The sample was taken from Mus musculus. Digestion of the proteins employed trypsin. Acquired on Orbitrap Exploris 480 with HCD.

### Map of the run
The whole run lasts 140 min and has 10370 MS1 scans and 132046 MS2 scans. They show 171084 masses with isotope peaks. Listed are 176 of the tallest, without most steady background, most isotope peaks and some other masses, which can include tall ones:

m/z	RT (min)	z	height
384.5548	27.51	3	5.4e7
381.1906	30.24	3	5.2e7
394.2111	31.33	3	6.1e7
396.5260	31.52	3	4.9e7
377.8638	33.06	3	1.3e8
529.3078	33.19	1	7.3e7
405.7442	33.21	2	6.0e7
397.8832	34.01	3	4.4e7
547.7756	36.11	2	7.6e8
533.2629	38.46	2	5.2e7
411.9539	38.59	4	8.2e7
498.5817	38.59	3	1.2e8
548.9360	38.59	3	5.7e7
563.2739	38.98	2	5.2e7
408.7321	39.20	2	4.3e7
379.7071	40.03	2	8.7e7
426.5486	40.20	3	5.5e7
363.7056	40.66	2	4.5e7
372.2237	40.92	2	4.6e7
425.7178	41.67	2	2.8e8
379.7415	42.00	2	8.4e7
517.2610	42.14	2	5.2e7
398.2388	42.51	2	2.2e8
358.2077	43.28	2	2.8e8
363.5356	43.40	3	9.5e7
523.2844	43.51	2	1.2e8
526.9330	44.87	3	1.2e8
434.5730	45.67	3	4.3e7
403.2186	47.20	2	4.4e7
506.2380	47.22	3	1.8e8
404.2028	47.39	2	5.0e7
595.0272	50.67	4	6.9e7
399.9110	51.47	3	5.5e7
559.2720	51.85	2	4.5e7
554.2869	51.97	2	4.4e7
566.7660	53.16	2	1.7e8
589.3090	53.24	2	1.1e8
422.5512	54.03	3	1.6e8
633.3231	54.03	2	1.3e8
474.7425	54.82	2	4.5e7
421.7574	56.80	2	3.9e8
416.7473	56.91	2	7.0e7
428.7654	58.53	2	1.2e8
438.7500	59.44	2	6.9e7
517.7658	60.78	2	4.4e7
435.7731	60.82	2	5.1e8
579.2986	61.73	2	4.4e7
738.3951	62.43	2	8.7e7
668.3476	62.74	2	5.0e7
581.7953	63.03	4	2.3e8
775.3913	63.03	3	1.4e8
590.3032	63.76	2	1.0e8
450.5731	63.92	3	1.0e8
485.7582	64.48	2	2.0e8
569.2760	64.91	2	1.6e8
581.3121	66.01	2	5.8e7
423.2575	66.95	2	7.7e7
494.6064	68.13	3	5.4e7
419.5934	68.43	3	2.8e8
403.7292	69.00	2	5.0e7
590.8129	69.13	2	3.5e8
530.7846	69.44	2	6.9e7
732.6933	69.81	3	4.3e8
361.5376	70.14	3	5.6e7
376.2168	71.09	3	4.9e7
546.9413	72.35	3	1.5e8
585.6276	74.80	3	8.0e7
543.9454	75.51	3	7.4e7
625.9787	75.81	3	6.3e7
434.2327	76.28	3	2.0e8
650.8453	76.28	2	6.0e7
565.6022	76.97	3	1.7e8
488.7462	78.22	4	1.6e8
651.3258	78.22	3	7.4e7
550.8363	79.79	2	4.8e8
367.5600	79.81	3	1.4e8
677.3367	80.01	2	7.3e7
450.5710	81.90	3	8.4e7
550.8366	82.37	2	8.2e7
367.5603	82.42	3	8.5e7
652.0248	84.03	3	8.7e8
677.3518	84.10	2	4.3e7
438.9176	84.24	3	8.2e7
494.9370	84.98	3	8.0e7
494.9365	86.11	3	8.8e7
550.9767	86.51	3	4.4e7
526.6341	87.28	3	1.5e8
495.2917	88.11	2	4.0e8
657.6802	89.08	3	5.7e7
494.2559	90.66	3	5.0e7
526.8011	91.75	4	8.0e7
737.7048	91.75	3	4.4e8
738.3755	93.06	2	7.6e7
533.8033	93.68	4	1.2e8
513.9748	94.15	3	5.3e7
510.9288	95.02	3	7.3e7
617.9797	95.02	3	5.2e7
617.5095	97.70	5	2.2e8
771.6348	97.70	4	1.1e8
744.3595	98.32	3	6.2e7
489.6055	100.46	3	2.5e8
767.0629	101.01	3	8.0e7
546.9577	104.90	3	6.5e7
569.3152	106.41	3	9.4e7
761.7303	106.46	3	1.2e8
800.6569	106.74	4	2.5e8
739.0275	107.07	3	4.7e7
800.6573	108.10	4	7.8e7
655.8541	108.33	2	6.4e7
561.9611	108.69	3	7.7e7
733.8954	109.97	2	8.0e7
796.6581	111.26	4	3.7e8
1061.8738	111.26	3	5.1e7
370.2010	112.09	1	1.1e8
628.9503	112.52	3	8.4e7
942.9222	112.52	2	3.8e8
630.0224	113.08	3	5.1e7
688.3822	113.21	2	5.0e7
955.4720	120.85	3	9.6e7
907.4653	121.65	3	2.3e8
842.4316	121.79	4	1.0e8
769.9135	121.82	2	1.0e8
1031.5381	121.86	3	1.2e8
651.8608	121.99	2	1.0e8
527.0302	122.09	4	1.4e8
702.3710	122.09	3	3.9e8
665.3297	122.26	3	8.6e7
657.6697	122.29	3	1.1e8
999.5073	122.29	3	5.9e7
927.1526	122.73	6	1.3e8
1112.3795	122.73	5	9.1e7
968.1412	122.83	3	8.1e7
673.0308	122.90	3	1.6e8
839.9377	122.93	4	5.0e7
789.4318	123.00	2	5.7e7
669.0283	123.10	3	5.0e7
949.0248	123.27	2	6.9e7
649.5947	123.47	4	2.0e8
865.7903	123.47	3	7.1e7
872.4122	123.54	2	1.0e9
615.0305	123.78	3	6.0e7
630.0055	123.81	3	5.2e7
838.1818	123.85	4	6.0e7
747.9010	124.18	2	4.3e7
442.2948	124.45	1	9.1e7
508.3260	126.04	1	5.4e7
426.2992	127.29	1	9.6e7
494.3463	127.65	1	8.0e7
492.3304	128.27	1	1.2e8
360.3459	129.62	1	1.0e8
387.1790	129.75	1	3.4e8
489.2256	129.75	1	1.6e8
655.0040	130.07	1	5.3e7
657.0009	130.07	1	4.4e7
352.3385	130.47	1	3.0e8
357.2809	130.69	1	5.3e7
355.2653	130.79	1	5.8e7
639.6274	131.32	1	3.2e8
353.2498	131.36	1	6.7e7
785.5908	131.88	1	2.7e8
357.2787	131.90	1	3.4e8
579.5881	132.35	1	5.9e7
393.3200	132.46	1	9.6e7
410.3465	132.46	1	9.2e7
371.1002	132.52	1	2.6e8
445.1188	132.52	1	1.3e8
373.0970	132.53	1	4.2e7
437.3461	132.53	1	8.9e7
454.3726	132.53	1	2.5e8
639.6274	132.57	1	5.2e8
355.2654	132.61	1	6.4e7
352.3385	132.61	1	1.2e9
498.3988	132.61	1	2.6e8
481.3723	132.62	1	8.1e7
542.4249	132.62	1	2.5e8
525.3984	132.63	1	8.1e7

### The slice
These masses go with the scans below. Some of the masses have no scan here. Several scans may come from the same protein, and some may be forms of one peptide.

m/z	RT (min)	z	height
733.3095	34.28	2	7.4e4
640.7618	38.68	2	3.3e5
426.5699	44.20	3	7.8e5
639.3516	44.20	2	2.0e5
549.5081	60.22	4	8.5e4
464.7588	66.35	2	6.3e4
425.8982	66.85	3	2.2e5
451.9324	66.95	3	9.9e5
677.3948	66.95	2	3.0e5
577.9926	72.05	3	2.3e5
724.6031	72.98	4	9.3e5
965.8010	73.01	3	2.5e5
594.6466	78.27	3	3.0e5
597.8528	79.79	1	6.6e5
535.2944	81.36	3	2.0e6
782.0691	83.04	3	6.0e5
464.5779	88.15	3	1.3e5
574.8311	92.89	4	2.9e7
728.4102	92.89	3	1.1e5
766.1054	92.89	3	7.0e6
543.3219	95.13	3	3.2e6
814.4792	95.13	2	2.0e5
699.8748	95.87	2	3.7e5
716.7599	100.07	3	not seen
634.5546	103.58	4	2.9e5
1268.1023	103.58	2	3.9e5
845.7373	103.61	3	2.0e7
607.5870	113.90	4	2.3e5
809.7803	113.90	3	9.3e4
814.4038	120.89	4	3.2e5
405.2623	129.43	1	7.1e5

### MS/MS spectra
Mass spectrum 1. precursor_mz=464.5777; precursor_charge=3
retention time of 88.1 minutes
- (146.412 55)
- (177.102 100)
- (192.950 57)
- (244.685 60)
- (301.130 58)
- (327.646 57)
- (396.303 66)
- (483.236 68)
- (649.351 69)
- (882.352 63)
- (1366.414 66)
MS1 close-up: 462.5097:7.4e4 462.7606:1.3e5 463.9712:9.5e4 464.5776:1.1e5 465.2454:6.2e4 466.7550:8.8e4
Match: YHLSLEPYLEK
Certainty: 60%
Protein: TRAF-interacting protein with FHA domain-containing protein B (Tifab, Q8JZM6), if the peptide is right
Fragment annotation: 649.351 y5, 301.130 b2, 483.236 b4-H2O

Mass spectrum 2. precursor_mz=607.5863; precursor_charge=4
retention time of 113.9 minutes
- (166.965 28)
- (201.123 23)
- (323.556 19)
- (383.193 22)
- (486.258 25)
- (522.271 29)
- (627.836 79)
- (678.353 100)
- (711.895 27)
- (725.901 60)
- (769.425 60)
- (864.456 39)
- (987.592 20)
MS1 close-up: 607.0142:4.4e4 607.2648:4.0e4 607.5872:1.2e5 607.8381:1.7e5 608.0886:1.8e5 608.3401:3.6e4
Match: REEIQLKDLEPVLSVGVFNNK
Certainty: 90%
Protein: Torsin-1B (Tor1b, Q9ER41)
Fragment annotation: 522.271 y4, 678.353 y6, 864.456 y8, 769.425 b6, 627.836 b10++, 725.901 b12++, 201.123 internal LS, 486.258 internal KDLE

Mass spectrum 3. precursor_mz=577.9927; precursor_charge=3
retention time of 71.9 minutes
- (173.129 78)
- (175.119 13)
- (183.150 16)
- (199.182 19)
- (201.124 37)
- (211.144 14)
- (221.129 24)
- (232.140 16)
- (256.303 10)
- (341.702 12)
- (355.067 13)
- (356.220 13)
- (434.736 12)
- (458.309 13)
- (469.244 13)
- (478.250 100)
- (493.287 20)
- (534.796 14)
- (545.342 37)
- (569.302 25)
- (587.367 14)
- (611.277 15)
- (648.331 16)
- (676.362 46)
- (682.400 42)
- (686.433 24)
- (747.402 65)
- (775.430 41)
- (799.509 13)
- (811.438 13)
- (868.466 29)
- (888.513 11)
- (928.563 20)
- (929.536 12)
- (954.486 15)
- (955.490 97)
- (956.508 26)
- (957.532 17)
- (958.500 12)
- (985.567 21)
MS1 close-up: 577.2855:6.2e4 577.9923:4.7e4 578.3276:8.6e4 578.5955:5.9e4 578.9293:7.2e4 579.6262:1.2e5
Match: KYNLEVPLVSEQGKK
Certainty: 90%
Protein: High affinity immunoglobulin gamma Fc receptor I (Fcgr1, P26151)
Fragment annotation: 676.362 y6, 775.430 y7, 888.513 y8, 985.567 y9, 493.287 y9++, 648.331 b5, 747.402 b6, 957.532 b8

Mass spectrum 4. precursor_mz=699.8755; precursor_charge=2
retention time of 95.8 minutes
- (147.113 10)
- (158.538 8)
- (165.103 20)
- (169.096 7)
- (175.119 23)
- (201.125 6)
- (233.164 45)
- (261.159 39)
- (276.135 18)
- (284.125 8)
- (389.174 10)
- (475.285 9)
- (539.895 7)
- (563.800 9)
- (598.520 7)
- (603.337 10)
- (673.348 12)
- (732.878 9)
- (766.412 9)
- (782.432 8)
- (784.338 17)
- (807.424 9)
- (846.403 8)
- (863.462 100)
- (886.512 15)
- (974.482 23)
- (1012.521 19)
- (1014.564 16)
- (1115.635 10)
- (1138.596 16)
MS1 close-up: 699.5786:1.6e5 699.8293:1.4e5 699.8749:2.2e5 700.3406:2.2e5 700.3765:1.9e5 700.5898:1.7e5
Match: LFFQPYQAGLSK
Certainty: 99%
Protein: Ubiquitin-like modifier-activating enzyme 5 (Uba5, Q8VE47)
Fragment annotation: 147.113 y1, 475.285 y5, 603.337 y6, 766.412 y7, 863.462 y8, 1138.596 y10, 261.159 b2, 974.482 y9-NH3, 233.164 a2, 201.125 internal LS, 276.135 internal FQ

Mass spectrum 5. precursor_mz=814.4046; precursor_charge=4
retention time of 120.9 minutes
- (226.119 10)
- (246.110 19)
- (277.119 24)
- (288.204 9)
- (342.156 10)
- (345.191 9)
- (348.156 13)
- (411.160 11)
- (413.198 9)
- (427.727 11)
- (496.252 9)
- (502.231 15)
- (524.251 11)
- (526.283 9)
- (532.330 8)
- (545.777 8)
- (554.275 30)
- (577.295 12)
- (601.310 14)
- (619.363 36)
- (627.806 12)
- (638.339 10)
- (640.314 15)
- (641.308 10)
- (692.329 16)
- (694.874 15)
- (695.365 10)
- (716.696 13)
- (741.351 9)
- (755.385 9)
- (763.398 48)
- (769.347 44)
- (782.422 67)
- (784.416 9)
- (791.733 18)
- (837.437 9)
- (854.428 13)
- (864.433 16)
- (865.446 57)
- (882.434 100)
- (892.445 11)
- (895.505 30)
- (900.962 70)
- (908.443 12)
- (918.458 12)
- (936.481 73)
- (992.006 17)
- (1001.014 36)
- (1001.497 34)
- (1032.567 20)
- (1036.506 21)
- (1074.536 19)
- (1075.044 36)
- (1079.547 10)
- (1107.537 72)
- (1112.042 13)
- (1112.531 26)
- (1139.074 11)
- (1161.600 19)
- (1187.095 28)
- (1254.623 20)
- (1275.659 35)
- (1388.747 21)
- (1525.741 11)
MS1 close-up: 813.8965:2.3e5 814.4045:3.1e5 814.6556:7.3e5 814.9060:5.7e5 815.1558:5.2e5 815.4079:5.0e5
Match: SGTIGSHELPGAFEAAGFHLNEHLYSMIIR
Certainty: 99%
Protein: Calpain small subunit 1 (Capns1, O88456)
Fragment annotation: 288.204 y2, 532.330 y4, 619.363 y5, 782.422 y6, 895.505 y7, 1032.567 y8, 1161.600 y9, 1275.659 y10, 638.339 y10++, 1388.747 y11, 694.874 y11++, 763.398 y12++, 865.446 y14++, 577.295 y14+++, 900.962 y15++, 936.481 y16++, 1001.014 y17++, 1074.536 y18++, 716.696 y18+++, 1187.095 y21++, 791.733 y21+++, 246.110 b3, 640.314 b7, 769.347 b8, 882.434 b9, 1036.506 b11, 1107.537 b12, 554.275 b12++, 1254.623 b13, 627.806 b13++, 692.329 b14++, 1525.741 b16, 1112.042 b22++, 908.443 b26+++, 892.445 y15-NH3++, 992.006 y17-H2O++, 864.433 b9-H2O, 741.351 a8, 1079.547 a12, 226.119 internal PGA, 277.119 internal FE, 342.156 internal GFH, 348.156 internal AFE, 411.160 internal GSHE, 502.231 internal PGAFE, 1075.044 y18++ isotope

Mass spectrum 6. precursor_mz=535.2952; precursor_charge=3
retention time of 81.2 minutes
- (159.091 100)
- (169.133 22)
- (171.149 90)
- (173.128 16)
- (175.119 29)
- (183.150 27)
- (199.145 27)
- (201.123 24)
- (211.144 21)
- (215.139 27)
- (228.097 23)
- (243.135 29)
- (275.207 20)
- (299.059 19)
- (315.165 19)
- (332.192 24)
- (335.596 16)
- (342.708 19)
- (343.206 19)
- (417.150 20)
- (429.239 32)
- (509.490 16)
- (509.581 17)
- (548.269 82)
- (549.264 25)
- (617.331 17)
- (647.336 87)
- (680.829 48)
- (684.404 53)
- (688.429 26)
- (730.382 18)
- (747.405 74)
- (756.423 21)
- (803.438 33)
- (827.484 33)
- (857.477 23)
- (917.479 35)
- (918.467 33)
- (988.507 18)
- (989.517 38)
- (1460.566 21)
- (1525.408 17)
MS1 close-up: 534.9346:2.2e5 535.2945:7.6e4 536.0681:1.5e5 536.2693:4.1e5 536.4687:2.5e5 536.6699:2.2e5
Relative to scan 3, the neutral mass is about 128.09 Da lighter. Shared peaks include that scan's b6. Shifted by that mass, divided by the ion's charge: that scan's y6 to 548.269 (y5 here), y7 to 647.336 (y6 here), y9 to 857.477 (y8 here), y9++ to 429.239 (y8++ here).
Match: KYNLEVPLVSEQGK
Certainty: 90%
Protein: High affinity immunoglobulin gamma Fc receptor I (Fcgr1, P26151)
Fragment annotation: 332.192 y3, 548.269 y5, 647.336 y6, 857.477 y8, 429.239 y8++, 747.405 b6, 315.165 y3-NH3, 730.382 b6-NH3

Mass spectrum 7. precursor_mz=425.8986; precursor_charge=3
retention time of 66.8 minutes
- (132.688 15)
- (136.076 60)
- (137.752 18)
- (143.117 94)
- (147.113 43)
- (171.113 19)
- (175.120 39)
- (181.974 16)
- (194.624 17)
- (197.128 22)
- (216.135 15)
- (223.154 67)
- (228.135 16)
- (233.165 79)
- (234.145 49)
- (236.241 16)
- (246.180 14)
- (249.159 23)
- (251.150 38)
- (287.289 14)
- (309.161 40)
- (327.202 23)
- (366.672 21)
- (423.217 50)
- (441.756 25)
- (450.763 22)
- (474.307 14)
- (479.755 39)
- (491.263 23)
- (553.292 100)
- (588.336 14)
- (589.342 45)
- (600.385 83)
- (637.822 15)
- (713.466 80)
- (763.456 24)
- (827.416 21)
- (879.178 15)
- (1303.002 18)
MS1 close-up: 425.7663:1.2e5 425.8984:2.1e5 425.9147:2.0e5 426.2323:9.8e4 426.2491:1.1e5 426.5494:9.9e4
Match: AVFILDNDGRR
Certainty: 99%
Protein: Coatomer subunit zeta-2 (Copz2, Q9JHH9)
Fragment annotation: 175.120 y1, 194.624 y3++, 309.161 y5++, 366.672 y6++, 423.217 y7++, 479.755 y8++, 553.292 y9++, 171.113 b2, 827.416 y7-H2O, 143.117 a2

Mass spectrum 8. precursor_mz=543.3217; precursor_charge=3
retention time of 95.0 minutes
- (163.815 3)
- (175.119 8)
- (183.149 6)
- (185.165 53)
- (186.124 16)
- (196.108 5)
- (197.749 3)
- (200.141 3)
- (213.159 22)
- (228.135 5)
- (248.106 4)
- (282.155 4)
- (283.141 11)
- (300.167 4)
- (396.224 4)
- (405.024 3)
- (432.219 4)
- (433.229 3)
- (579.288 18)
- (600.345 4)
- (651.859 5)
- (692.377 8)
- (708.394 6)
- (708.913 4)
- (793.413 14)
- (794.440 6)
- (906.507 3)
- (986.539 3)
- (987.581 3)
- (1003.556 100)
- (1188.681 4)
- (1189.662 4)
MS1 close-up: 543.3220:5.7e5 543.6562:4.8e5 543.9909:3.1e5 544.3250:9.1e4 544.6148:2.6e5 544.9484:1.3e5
Match: LVINGKPITIFQER
Certainty: 99%
Protein: Glyceraldehyde-3-phosphate dehydrogenase (Gapdh, P16858)
Fragment annotation: 175.119 y1, 432.219 y3, 579.288 y4, 692.377 y5, 793.413 y6, 906.507 y7, 1003.556 y8, 1188.681 y10, 651.859 y11++, 708.394 y12++, 213.159 b2, 986.539 y8-NH3, 185.165 a2, 186.124 internal GK, 200.141 internal IN-CO, 228.135 internal IN, 300.167 internal NGK

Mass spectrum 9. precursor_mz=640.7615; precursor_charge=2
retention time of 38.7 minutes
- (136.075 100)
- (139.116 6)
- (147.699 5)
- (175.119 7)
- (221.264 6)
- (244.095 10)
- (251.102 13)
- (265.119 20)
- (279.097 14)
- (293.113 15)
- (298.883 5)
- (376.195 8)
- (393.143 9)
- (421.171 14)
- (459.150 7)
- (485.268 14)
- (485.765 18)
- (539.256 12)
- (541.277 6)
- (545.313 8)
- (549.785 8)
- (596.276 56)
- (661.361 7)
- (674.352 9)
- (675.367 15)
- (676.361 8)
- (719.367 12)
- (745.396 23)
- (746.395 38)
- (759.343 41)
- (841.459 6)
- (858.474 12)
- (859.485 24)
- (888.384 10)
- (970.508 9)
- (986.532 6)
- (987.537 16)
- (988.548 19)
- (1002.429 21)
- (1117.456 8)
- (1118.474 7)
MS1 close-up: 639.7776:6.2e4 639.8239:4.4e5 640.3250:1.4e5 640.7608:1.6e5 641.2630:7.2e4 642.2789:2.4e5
Match: YDNEYGYSNR
Certainty: 99%
Protein: Glyceraldehyde-3-phosphate dehydrogenase (Gapdh, P16858) (or a close relative)
Fragment annotation: 175.119 y1, 376.195 y3, 539.256 y4, 596.276 y5, 759.343 y6, 888.384 y7, 1002.429 y8, 1117.456 y9, 279.097 b2, 393.143 b3, 251.102 a2, 265.119 internal EY-CO, 293.113 internal EY, 136.075 imm(Y)

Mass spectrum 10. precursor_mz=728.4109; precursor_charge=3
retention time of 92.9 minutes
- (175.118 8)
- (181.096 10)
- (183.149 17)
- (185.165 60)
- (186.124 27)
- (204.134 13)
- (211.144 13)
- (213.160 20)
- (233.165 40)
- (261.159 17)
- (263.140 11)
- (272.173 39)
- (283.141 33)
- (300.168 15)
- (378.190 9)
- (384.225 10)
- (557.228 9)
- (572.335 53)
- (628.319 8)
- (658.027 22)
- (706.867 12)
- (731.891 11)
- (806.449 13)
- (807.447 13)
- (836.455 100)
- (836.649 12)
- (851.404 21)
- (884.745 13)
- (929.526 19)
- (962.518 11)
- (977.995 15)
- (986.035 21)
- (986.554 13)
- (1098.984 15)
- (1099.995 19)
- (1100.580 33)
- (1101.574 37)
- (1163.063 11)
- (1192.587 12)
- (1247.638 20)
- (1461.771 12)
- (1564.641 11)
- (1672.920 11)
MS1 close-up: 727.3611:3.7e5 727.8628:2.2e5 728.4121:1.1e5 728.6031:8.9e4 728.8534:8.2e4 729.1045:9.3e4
Match: VINGKPITIFQERDPTNIK
Certainty: 90%
Protein: Glyceraldehyde-3-phosphate dehydrogenase (Gapdh, P16858)
Fragment annotation: 572.335 y5, 1100.580 y9, 1247.638 y10, 1461.771 y12, 836.455 y14++, 986.035 y17++, 213.160 b2, 384.225 b4, 806.449 b14++, 962.518 b17++, 185.165 a2, 300.168 internal NGK, 1101.574 y9 isotope

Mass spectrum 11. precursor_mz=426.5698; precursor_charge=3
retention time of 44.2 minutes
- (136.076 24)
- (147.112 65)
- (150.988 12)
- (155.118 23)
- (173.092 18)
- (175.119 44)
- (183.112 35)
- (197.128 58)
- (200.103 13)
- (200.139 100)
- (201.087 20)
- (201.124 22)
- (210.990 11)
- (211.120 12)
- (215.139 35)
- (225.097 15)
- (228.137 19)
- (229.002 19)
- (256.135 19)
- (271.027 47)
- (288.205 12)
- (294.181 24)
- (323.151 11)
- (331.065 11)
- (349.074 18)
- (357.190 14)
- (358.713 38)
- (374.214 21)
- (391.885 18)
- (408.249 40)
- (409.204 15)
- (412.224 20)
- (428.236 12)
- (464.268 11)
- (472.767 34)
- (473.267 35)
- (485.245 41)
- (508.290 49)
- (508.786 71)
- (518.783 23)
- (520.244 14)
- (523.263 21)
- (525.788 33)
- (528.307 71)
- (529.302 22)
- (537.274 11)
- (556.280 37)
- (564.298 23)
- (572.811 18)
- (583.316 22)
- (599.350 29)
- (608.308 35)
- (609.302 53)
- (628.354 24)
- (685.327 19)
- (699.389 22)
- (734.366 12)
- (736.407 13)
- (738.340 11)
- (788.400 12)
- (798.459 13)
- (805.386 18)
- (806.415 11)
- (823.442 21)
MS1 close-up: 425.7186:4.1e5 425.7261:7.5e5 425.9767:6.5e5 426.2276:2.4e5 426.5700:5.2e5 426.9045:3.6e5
Match: NLGGISHAPNAVK
Certainty: 99%
Protein: Gamma-glutamyl hydrolase (Ggh, Q9Z0L8)
Fragment annotation: 147.112 y1, 528.307 y5, 599.350 y6, 736.407 y7, 823.442 y8, 412.224 y8++, 525.788 y11++, 228.137 b2, 806.415 y8-NH3, 200.139 a2

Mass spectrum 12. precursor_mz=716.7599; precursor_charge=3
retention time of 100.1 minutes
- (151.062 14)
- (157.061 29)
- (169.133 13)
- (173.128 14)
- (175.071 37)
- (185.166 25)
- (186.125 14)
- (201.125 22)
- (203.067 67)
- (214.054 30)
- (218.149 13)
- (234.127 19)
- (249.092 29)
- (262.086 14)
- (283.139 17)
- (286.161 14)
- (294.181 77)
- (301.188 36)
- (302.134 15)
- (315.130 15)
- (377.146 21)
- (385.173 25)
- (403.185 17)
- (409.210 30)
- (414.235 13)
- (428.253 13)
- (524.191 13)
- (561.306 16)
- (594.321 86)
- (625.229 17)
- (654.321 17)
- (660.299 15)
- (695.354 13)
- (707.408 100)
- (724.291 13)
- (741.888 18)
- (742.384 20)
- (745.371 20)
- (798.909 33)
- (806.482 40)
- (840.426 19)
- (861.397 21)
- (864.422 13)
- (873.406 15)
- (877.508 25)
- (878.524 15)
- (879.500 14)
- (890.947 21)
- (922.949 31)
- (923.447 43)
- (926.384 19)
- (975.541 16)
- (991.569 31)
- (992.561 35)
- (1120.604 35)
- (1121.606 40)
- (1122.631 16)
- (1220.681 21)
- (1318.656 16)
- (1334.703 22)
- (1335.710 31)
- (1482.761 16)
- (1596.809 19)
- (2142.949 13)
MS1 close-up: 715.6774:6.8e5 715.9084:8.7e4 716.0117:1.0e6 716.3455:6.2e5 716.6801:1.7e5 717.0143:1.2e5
Match: unassigned
A peptide near this m/z would explain some peaks: SDVTM[+15.9949]NFDVENAVLGKDFK (3+), giving 203.067 b2, 294.181 y2, 302.134 b3, 403.185 b4, 409.210 y3, 594.321 y5, 707.408 y6, 806.482 y7, 877.508 y8, 1120.604 y10, 1334.703 y12

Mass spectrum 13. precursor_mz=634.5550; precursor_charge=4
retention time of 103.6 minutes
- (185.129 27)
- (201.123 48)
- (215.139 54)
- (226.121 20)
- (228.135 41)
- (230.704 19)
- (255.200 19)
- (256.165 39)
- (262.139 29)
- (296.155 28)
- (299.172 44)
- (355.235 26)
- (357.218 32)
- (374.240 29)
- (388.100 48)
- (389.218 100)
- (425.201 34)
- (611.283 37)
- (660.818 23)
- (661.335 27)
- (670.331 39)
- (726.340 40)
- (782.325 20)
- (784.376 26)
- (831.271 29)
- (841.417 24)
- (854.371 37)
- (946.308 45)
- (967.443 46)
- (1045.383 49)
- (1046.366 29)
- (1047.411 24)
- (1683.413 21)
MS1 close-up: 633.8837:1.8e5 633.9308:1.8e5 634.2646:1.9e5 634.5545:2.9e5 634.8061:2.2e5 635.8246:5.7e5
Match: VQALEEANNDLENKIQDWYDK
Certainty: 90%
Protein: Keratin, type I cytoskeletal 9 (KRT9, P35527, Homo sapiens) (or a close relative), a common contaminant
Fragment annotation: 262.139 y2, 425.201 y3, 611.283 y4, 854.371 y6, 967.443 y7, 228.135 b2, 299.172 b3, 670.331 b6, 841.417 b15++, 660.818 y10-H2O++

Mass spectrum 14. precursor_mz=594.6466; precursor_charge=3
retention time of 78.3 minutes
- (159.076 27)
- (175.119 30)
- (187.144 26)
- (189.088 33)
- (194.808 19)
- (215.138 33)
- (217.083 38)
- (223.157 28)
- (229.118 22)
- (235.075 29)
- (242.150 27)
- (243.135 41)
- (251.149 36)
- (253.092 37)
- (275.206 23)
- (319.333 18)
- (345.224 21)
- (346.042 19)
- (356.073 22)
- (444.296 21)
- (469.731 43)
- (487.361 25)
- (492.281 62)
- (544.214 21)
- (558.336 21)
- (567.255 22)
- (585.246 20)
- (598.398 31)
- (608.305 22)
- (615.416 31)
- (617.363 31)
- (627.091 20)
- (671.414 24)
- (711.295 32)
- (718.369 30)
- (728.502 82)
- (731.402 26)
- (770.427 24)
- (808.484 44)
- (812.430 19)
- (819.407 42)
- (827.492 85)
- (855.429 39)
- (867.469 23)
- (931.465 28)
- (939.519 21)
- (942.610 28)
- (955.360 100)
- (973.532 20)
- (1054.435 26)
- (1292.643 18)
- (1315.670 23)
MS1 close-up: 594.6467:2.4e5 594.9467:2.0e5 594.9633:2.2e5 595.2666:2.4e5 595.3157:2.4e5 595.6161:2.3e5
Match: DHTLEDEDVIQIVKK
Certainty: 99%
Protein: Developmentally-regulated GTP-binding protein 1 (Drg1, P32233)
Fragment annotation: 275.206 y2, 487.361 y4, 615.416 y5, 728.502 y6, 942.610 y8, 253.092 b2, 711.295 b6, 955.360 b8, 1054.435 b9, 598.398 y5-NH3

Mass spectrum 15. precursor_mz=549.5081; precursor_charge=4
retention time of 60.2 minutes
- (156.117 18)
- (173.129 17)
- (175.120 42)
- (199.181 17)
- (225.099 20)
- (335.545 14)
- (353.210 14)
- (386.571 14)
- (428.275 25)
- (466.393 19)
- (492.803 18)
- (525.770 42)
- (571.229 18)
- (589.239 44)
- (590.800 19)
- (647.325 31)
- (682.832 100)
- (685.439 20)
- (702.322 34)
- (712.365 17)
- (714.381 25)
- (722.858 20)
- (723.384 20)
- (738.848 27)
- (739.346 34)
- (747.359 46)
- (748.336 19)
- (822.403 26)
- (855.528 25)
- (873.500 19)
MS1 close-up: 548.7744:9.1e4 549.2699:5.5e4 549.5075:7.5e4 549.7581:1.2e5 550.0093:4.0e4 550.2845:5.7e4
Match: SHYSNIEANESEEVRQFR
Certainty: 90%
Protein: Calpain small subunit 1 (Capns1, O88456)
Fragment annotation: 175.120 y1, 353.210 y5++, 525.770 y8++, 647.325 y10++, 682.832 y11++, 747.359 y12++, 225.099 b2, 589.239 b5, 702.322 b6, 738.848 y12-NH3++, 571.229 b5-H2O, 739.346 y12-NH3++ isotope

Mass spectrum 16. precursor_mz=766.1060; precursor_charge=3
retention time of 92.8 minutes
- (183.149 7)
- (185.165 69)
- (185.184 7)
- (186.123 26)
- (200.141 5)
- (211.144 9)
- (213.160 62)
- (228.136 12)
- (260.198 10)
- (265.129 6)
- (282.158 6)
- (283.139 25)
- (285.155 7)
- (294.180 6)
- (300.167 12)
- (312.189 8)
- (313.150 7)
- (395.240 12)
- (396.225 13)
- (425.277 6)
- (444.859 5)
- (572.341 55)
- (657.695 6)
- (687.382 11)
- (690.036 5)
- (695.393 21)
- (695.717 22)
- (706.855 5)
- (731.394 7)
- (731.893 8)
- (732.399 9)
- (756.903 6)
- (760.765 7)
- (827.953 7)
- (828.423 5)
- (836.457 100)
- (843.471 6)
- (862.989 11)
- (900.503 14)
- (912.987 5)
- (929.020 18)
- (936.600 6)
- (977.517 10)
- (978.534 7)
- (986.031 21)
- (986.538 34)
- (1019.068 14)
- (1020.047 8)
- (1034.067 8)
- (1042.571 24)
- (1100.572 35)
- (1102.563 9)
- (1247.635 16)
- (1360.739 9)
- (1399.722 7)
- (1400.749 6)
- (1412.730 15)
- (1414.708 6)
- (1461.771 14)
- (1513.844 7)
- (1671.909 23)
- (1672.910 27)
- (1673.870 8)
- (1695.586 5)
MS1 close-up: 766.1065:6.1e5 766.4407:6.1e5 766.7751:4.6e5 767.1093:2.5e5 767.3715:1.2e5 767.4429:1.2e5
Against scan 10, the neutral mass is about 113.09 Da heavier. The two peak together, so the shorter may have broken off the longer in the ion source. The peaks in common include scan 10's y5, y9, y10, y12, y14++ and y17++. Moved by the same mass, divided by the ion's charge: scan 10's b14++ to 862.989 (b15++ here), b17++ to 1019.068 (b18++ here).
Match: LVINGKPITIFQERDPTNIK
Certainty: 99%
Protein: Glyceraldehyde-3-phosphate dehydrogenase (Gapdh, P16858)
Fragment annotation: 260.198 y2, 572.341 y5, 843.471 y7, 1100.572 y9, 1247.635 y10, 1360.739 y11, 1461.771 y12, 731.394 y12++, 1671.909 y14, 836.457 y14++, 900.503 y15++, 929.020 y16++, 986.031 y17++, 657.695 y17+++, 1042.571 y18++, 695.393 y18+++, 213.160 b2, 936.600 b9, 862.989 b15++, 1019.068 b18++, 827.953 y14-NH3++, 977.517 y17-NH3++, 1034.067 y18-NH3++, 185.165 a2, 183.149 internal PI-CO, 186.123 internal GK, 200.141 internal IN-CO, 211.144 internal PI, 228.136 internal IN, 285.155 internal ING, 300.167 internal NGK, 313.150 internal PTN, 425.277 internal PITI, 731.893 y12++ isotope, 732.399 y12++ 2nd isotope, 986.538 y17++ isotope, 1672.910 y14 isotope

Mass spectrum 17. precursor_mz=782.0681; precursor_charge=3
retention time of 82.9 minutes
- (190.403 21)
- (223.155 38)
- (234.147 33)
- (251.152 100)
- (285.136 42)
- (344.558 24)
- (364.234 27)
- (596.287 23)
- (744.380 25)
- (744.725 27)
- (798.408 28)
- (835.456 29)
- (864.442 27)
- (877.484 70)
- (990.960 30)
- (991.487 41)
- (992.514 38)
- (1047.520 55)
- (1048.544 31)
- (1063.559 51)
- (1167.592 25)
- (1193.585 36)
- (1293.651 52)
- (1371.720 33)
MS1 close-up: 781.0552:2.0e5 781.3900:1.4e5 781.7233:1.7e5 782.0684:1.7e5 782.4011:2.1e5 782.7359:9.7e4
Match: LHLGSTQNSLTEADFQELGRK
Certainty: 90%
Protein: Vacuolar protein sorting-associated protein 4B (Vps4b, P46467)
Fragment annotation: 877.484 y7, 992.514 y8, 1063.559 y9, 1293.651 y11, 1047.520 y19++, 251.152 b2, 364.234 b3, 223.155 a2

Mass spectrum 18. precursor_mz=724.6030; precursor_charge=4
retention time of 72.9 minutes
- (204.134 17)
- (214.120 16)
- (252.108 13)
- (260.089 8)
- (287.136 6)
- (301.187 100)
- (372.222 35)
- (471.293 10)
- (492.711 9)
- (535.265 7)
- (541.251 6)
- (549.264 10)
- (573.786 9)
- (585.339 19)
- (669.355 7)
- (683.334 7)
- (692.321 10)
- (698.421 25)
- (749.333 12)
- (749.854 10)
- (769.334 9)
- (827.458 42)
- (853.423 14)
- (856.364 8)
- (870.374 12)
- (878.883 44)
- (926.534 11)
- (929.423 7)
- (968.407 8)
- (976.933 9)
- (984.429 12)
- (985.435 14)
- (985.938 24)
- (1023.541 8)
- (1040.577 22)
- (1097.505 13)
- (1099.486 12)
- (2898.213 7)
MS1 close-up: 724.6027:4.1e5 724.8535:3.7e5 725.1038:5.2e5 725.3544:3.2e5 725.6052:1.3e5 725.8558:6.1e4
Match: NHKEEMSQLTGQNSGDVNVEINVAPGK
Certainty: 99%
Protein: Keratin, type I cytoskeletal 9 (KRT9, P35527, Homo sapiens) (or a close relative), a common contaminant
Fragment annotation: 204.134 y2, 301.187 y3, 372.222 y4, 471.293 y5, 585.339 y6, 698.421 y7, 827.458 y8, 926.534 y9, 1040.577 y10, 252.108 b2, 769.334 b6, 856.364 b7, 984.429 b8, 492.711 b8++, 1097.505 b9, 549.264 b9++, 692.321 b12++, 749.333 b13++, 878.883 b16++, 985.435 b18++, 1099.486 b20++, 1023.541 y10-NH3, 870.374 b16-NH3++, 976.933 b18-NH3++, 214.120 internal VN, 260.089 internal SGD, 287.136 internal TGQ, 985.938 b18++ isotope

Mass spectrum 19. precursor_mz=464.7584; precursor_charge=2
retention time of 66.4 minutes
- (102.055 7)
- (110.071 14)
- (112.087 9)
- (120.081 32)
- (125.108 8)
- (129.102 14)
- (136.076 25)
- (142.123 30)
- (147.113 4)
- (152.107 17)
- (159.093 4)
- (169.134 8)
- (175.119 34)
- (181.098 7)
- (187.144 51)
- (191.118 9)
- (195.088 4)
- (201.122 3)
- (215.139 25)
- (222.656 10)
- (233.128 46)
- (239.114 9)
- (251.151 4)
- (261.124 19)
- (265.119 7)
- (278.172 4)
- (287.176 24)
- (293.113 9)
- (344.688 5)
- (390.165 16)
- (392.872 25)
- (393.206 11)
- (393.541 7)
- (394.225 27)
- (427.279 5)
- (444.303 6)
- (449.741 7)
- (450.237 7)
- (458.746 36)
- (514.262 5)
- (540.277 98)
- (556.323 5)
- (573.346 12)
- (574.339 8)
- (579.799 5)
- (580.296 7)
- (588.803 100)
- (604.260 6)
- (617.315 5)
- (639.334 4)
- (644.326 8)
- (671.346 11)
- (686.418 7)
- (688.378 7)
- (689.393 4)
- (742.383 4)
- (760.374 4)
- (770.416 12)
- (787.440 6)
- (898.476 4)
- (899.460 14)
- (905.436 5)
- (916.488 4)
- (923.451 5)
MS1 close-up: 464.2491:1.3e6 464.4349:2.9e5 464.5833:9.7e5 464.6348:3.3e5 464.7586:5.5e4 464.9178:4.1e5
Match: TVPVDLER
Certainty: 75%
Protein: Prickle planar cell polarity protein 3 (Prickle3, Q80VL3), if the peptide is right
Fragment annotation: 175.119 y1, 201.122 b2, 514.262 y4-H2O, 102.055 imm(E), 112.087 imm(R-NH3)
Likely interfering peptide: LTPYEVDELRR (3+), giving 215.139 b2, 444.303 y3, 573.346 y4, 688.378 y5, 787.440 y6, 916.488 y7

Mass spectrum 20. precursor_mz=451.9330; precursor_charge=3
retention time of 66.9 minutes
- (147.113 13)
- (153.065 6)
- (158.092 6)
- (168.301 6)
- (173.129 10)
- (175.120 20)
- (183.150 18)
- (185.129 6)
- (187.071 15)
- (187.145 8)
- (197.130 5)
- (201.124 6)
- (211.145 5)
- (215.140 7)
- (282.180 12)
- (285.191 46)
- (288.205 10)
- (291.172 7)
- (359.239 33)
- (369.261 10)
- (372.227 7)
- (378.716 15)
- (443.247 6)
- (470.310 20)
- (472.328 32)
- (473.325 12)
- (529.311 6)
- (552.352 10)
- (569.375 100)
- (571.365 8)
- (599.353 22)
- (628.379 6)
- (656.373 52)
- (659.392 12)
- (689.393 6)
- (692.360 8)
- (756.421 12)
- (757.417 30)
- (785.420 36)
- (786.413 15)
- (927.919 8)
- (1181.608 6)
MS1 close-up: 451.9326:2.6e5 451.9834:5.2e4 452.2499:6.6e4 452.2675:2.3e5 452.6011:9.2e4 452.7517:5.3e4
Match: RVLTEGEPLALR
Certainty: 99%
Protein: High affinity immunoglobulin gamma Fc receptor I (Fcgr1, P26151)
Fragment annotation: 175.120 y1, 288.205 y2, 359.239 y3, 472.328 y4, 569.375 y5, 285.191 y5++, 369.261 b3, 470.310 b4, 599.353 b5, 656.373 b6, 785.420 b7, 158.092 y1-NH3, 552.352 y5-NH3, 291.172 b5-H2O++, 628.379 a6, 757.417 a7, 183.150 internal PL-CO, 185.129 internal LA, 187.071 internal EG, 187.145 internal LT-CO, 197.130 internal LT-H2O, 211.145 internal PL, 215.140 internal LT, 282.180 internal PLA

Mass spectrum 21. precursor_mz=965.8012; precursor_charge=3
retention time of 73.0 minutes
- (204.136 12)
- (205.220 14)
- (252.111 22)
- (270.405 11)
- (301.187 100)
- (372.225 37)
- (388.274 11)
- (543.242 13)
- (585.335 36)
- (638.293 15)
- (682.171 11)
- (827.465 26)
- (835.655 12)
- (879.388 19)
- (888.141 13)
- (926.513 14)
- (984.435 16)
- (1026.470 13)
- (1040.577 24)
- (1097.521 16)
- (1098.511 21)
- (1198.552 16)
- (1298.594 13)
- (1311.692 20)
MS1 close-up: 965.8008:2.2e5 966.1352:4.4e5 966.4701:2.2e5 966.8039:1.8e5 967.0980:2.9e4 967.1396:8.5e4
The same neutral mass as scan 18, at another charge and at about the same time. Shared peaks include that scan's b9, y2, y3, y4, y6, y8, y9 and y10.
Match: NHKEEMSQLTGQNSGDVNVEINVAPGK
Certainty: 99%
Protein: Keratin, type I cytoskeletal 9 (KRT9, P35527, Homo sapiens) (or a close relative), a common contaminant
Fragment annotation: 204.136 y2, 301.187 y3, 372.225 y4, 585.335 y6, 827.465 y8, 926.513 y9, 1040.577 y10, 1311.692 y13, 252.111 b2, 638.293 b5, 984.435 b8, 1097.521 b9, 1198.552 b10, 1026.470 b19-NH3++

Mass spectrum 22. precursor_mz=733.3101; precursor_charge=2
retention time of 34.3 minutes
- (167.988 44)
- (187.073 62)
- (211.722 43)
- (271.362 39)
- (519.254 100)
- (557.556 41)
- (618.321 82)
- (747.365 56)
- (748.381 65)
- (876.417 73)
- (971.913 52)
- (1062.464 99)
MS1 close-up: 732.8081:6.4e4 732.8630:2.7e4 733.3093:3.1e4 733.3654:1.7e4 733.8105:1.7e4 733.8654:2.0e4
Match: MEEEAEEESGLGR
Certainty: 90%
Close rivals: ESGEGEEEVADSAR via the M+1 peak - 5%
Protein: Fibronectin type III and SPRY domain-containing protein 2 (Fsd2, Q8BZ52)
Fragment annotation under the best match: 618.321 y6, 747.365 y7, 876.417 y8

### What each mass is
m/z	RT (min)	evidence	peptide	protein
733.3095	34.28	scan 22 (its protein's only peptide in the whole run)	MEEEAEEESGLGR	Fsd2 (rests on one peptide)
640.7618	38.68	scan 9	YDNEYGYSNR	Gapdh (or a close relative)
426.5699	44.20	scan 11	NLGGISHAPNAVK	Ggh
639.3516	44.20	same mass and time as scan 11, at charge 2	NLGGISHAPNAVK	Ggh
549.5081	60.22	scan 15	SHYSNIEANESEEVRQFR	Capns1
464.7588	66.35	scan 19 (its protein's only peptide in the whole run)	TVPVDLER (uncertain)	Prickle3, if the peptide is right (rests on one peptide)
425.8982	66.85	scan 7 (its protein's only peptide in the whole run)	AVFILDNDGRR	Copz2 (rests on one peptide)
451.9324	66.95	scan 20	RVLTEGEPLALR	Fcgr1
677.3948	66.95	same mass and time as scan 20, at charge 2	RVLTEGEPLALR	Fcgr1
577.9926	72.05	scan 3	KYNLEVPLVSEQGKK	Fcgr1
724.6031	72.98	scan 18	NHKEEMSQLTGQNSGDVNVEINVAPGK	KRT9 of Homo sapiens (or a close relative), a contaminant
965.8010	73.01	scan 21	NHKEEMSQLTGQNSGDVNVEINVAPGK	KRT9 of Homo sapiens (or a close relative), a contaminant
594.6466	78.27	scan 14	DHTLEDEDVIQIVKK	Drg1
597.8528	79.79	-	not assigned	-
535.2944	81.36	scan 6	KYNLEVPLVSEQGK	Fcgr1
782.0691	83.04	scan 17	LHLGSTQNSLTEADFQELGRK	Vps4b
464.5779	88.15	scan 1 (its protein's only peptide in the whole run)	YHLSLEPYLEK (uncertain)	Tifab, if the peptide is right (rests on one peptide)
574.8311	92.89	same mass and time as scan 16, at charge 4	LVINGKPITIFQERDPTNIK	Gapdh
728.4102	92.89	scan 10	VINGKPITIFQERDPTNIK	Gapdh
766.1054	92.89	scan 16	LVINGKPITIFQERDPTNIK	Gapdh
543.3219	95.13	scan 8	LVINGKPITIFQER	Gapdh
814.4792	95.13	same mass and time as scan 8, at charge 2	LVINGKPITIFQER	Gapdh
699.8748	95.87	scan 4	LFFQPYQAGLSK	Uba5
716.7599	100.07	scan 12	not assigned	-
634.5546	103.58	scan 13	VQALEEANNDLENKIQDWYDK	KRT9 of Homo sapiens (or a close relative), a contaminant
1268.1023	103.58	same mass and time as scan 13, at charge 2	VQALEEANNDLENKIQDWYDK	KRT9 of Homo sapiens (or a close relative), a contaminant
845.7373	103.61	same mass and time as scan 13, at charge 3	VQALEEANNDLENKIQDWYDK	KRT9 of Homo sapiens (or a close relative), a contaminant
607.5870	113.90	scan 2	REEIQLKDLEPVLSVGVFNNK	Tor1b
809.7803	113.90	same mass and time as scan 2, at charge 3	REEIQLKDLEPVLSVGVFNNK	Tor1b
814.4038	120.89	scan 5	SGTIGSHELPGAFEAAGFHLNEHLYSMIIR	Capns1
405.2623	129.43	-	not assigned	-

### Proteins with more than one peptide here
- Scans 3, 6 and 20: 3 peptides of High affinity immunoglobulin gamma Fc receptor I (Fcgr1, P26151). These scans cover residues 122-133 and 330-344 of its 404 residues.
- Scans 5 and 15: 2 peptides of Calpain small subunit 1 (Capns1, O88456). These scans cover residues 85-102 and 186-215 of its 268 residues.
- Scans 8, 9, 10 and 16: 4 peptides of Glyceraldehyde-3-phosphate dehydrogenase (Gapdh, P16858). These scans cover residues 65-84 and 312-321 of its 333 residues. 1 of the peptides could also come from a close relative.
- Scans 13, 18 and 21: 2 peptides of Keratin, type I cytoskeletal 9 (KRT9, P35527, Homo sapiens), a common contaminant. These scans cover residues 171-191 and 291-317 of its 623 residues.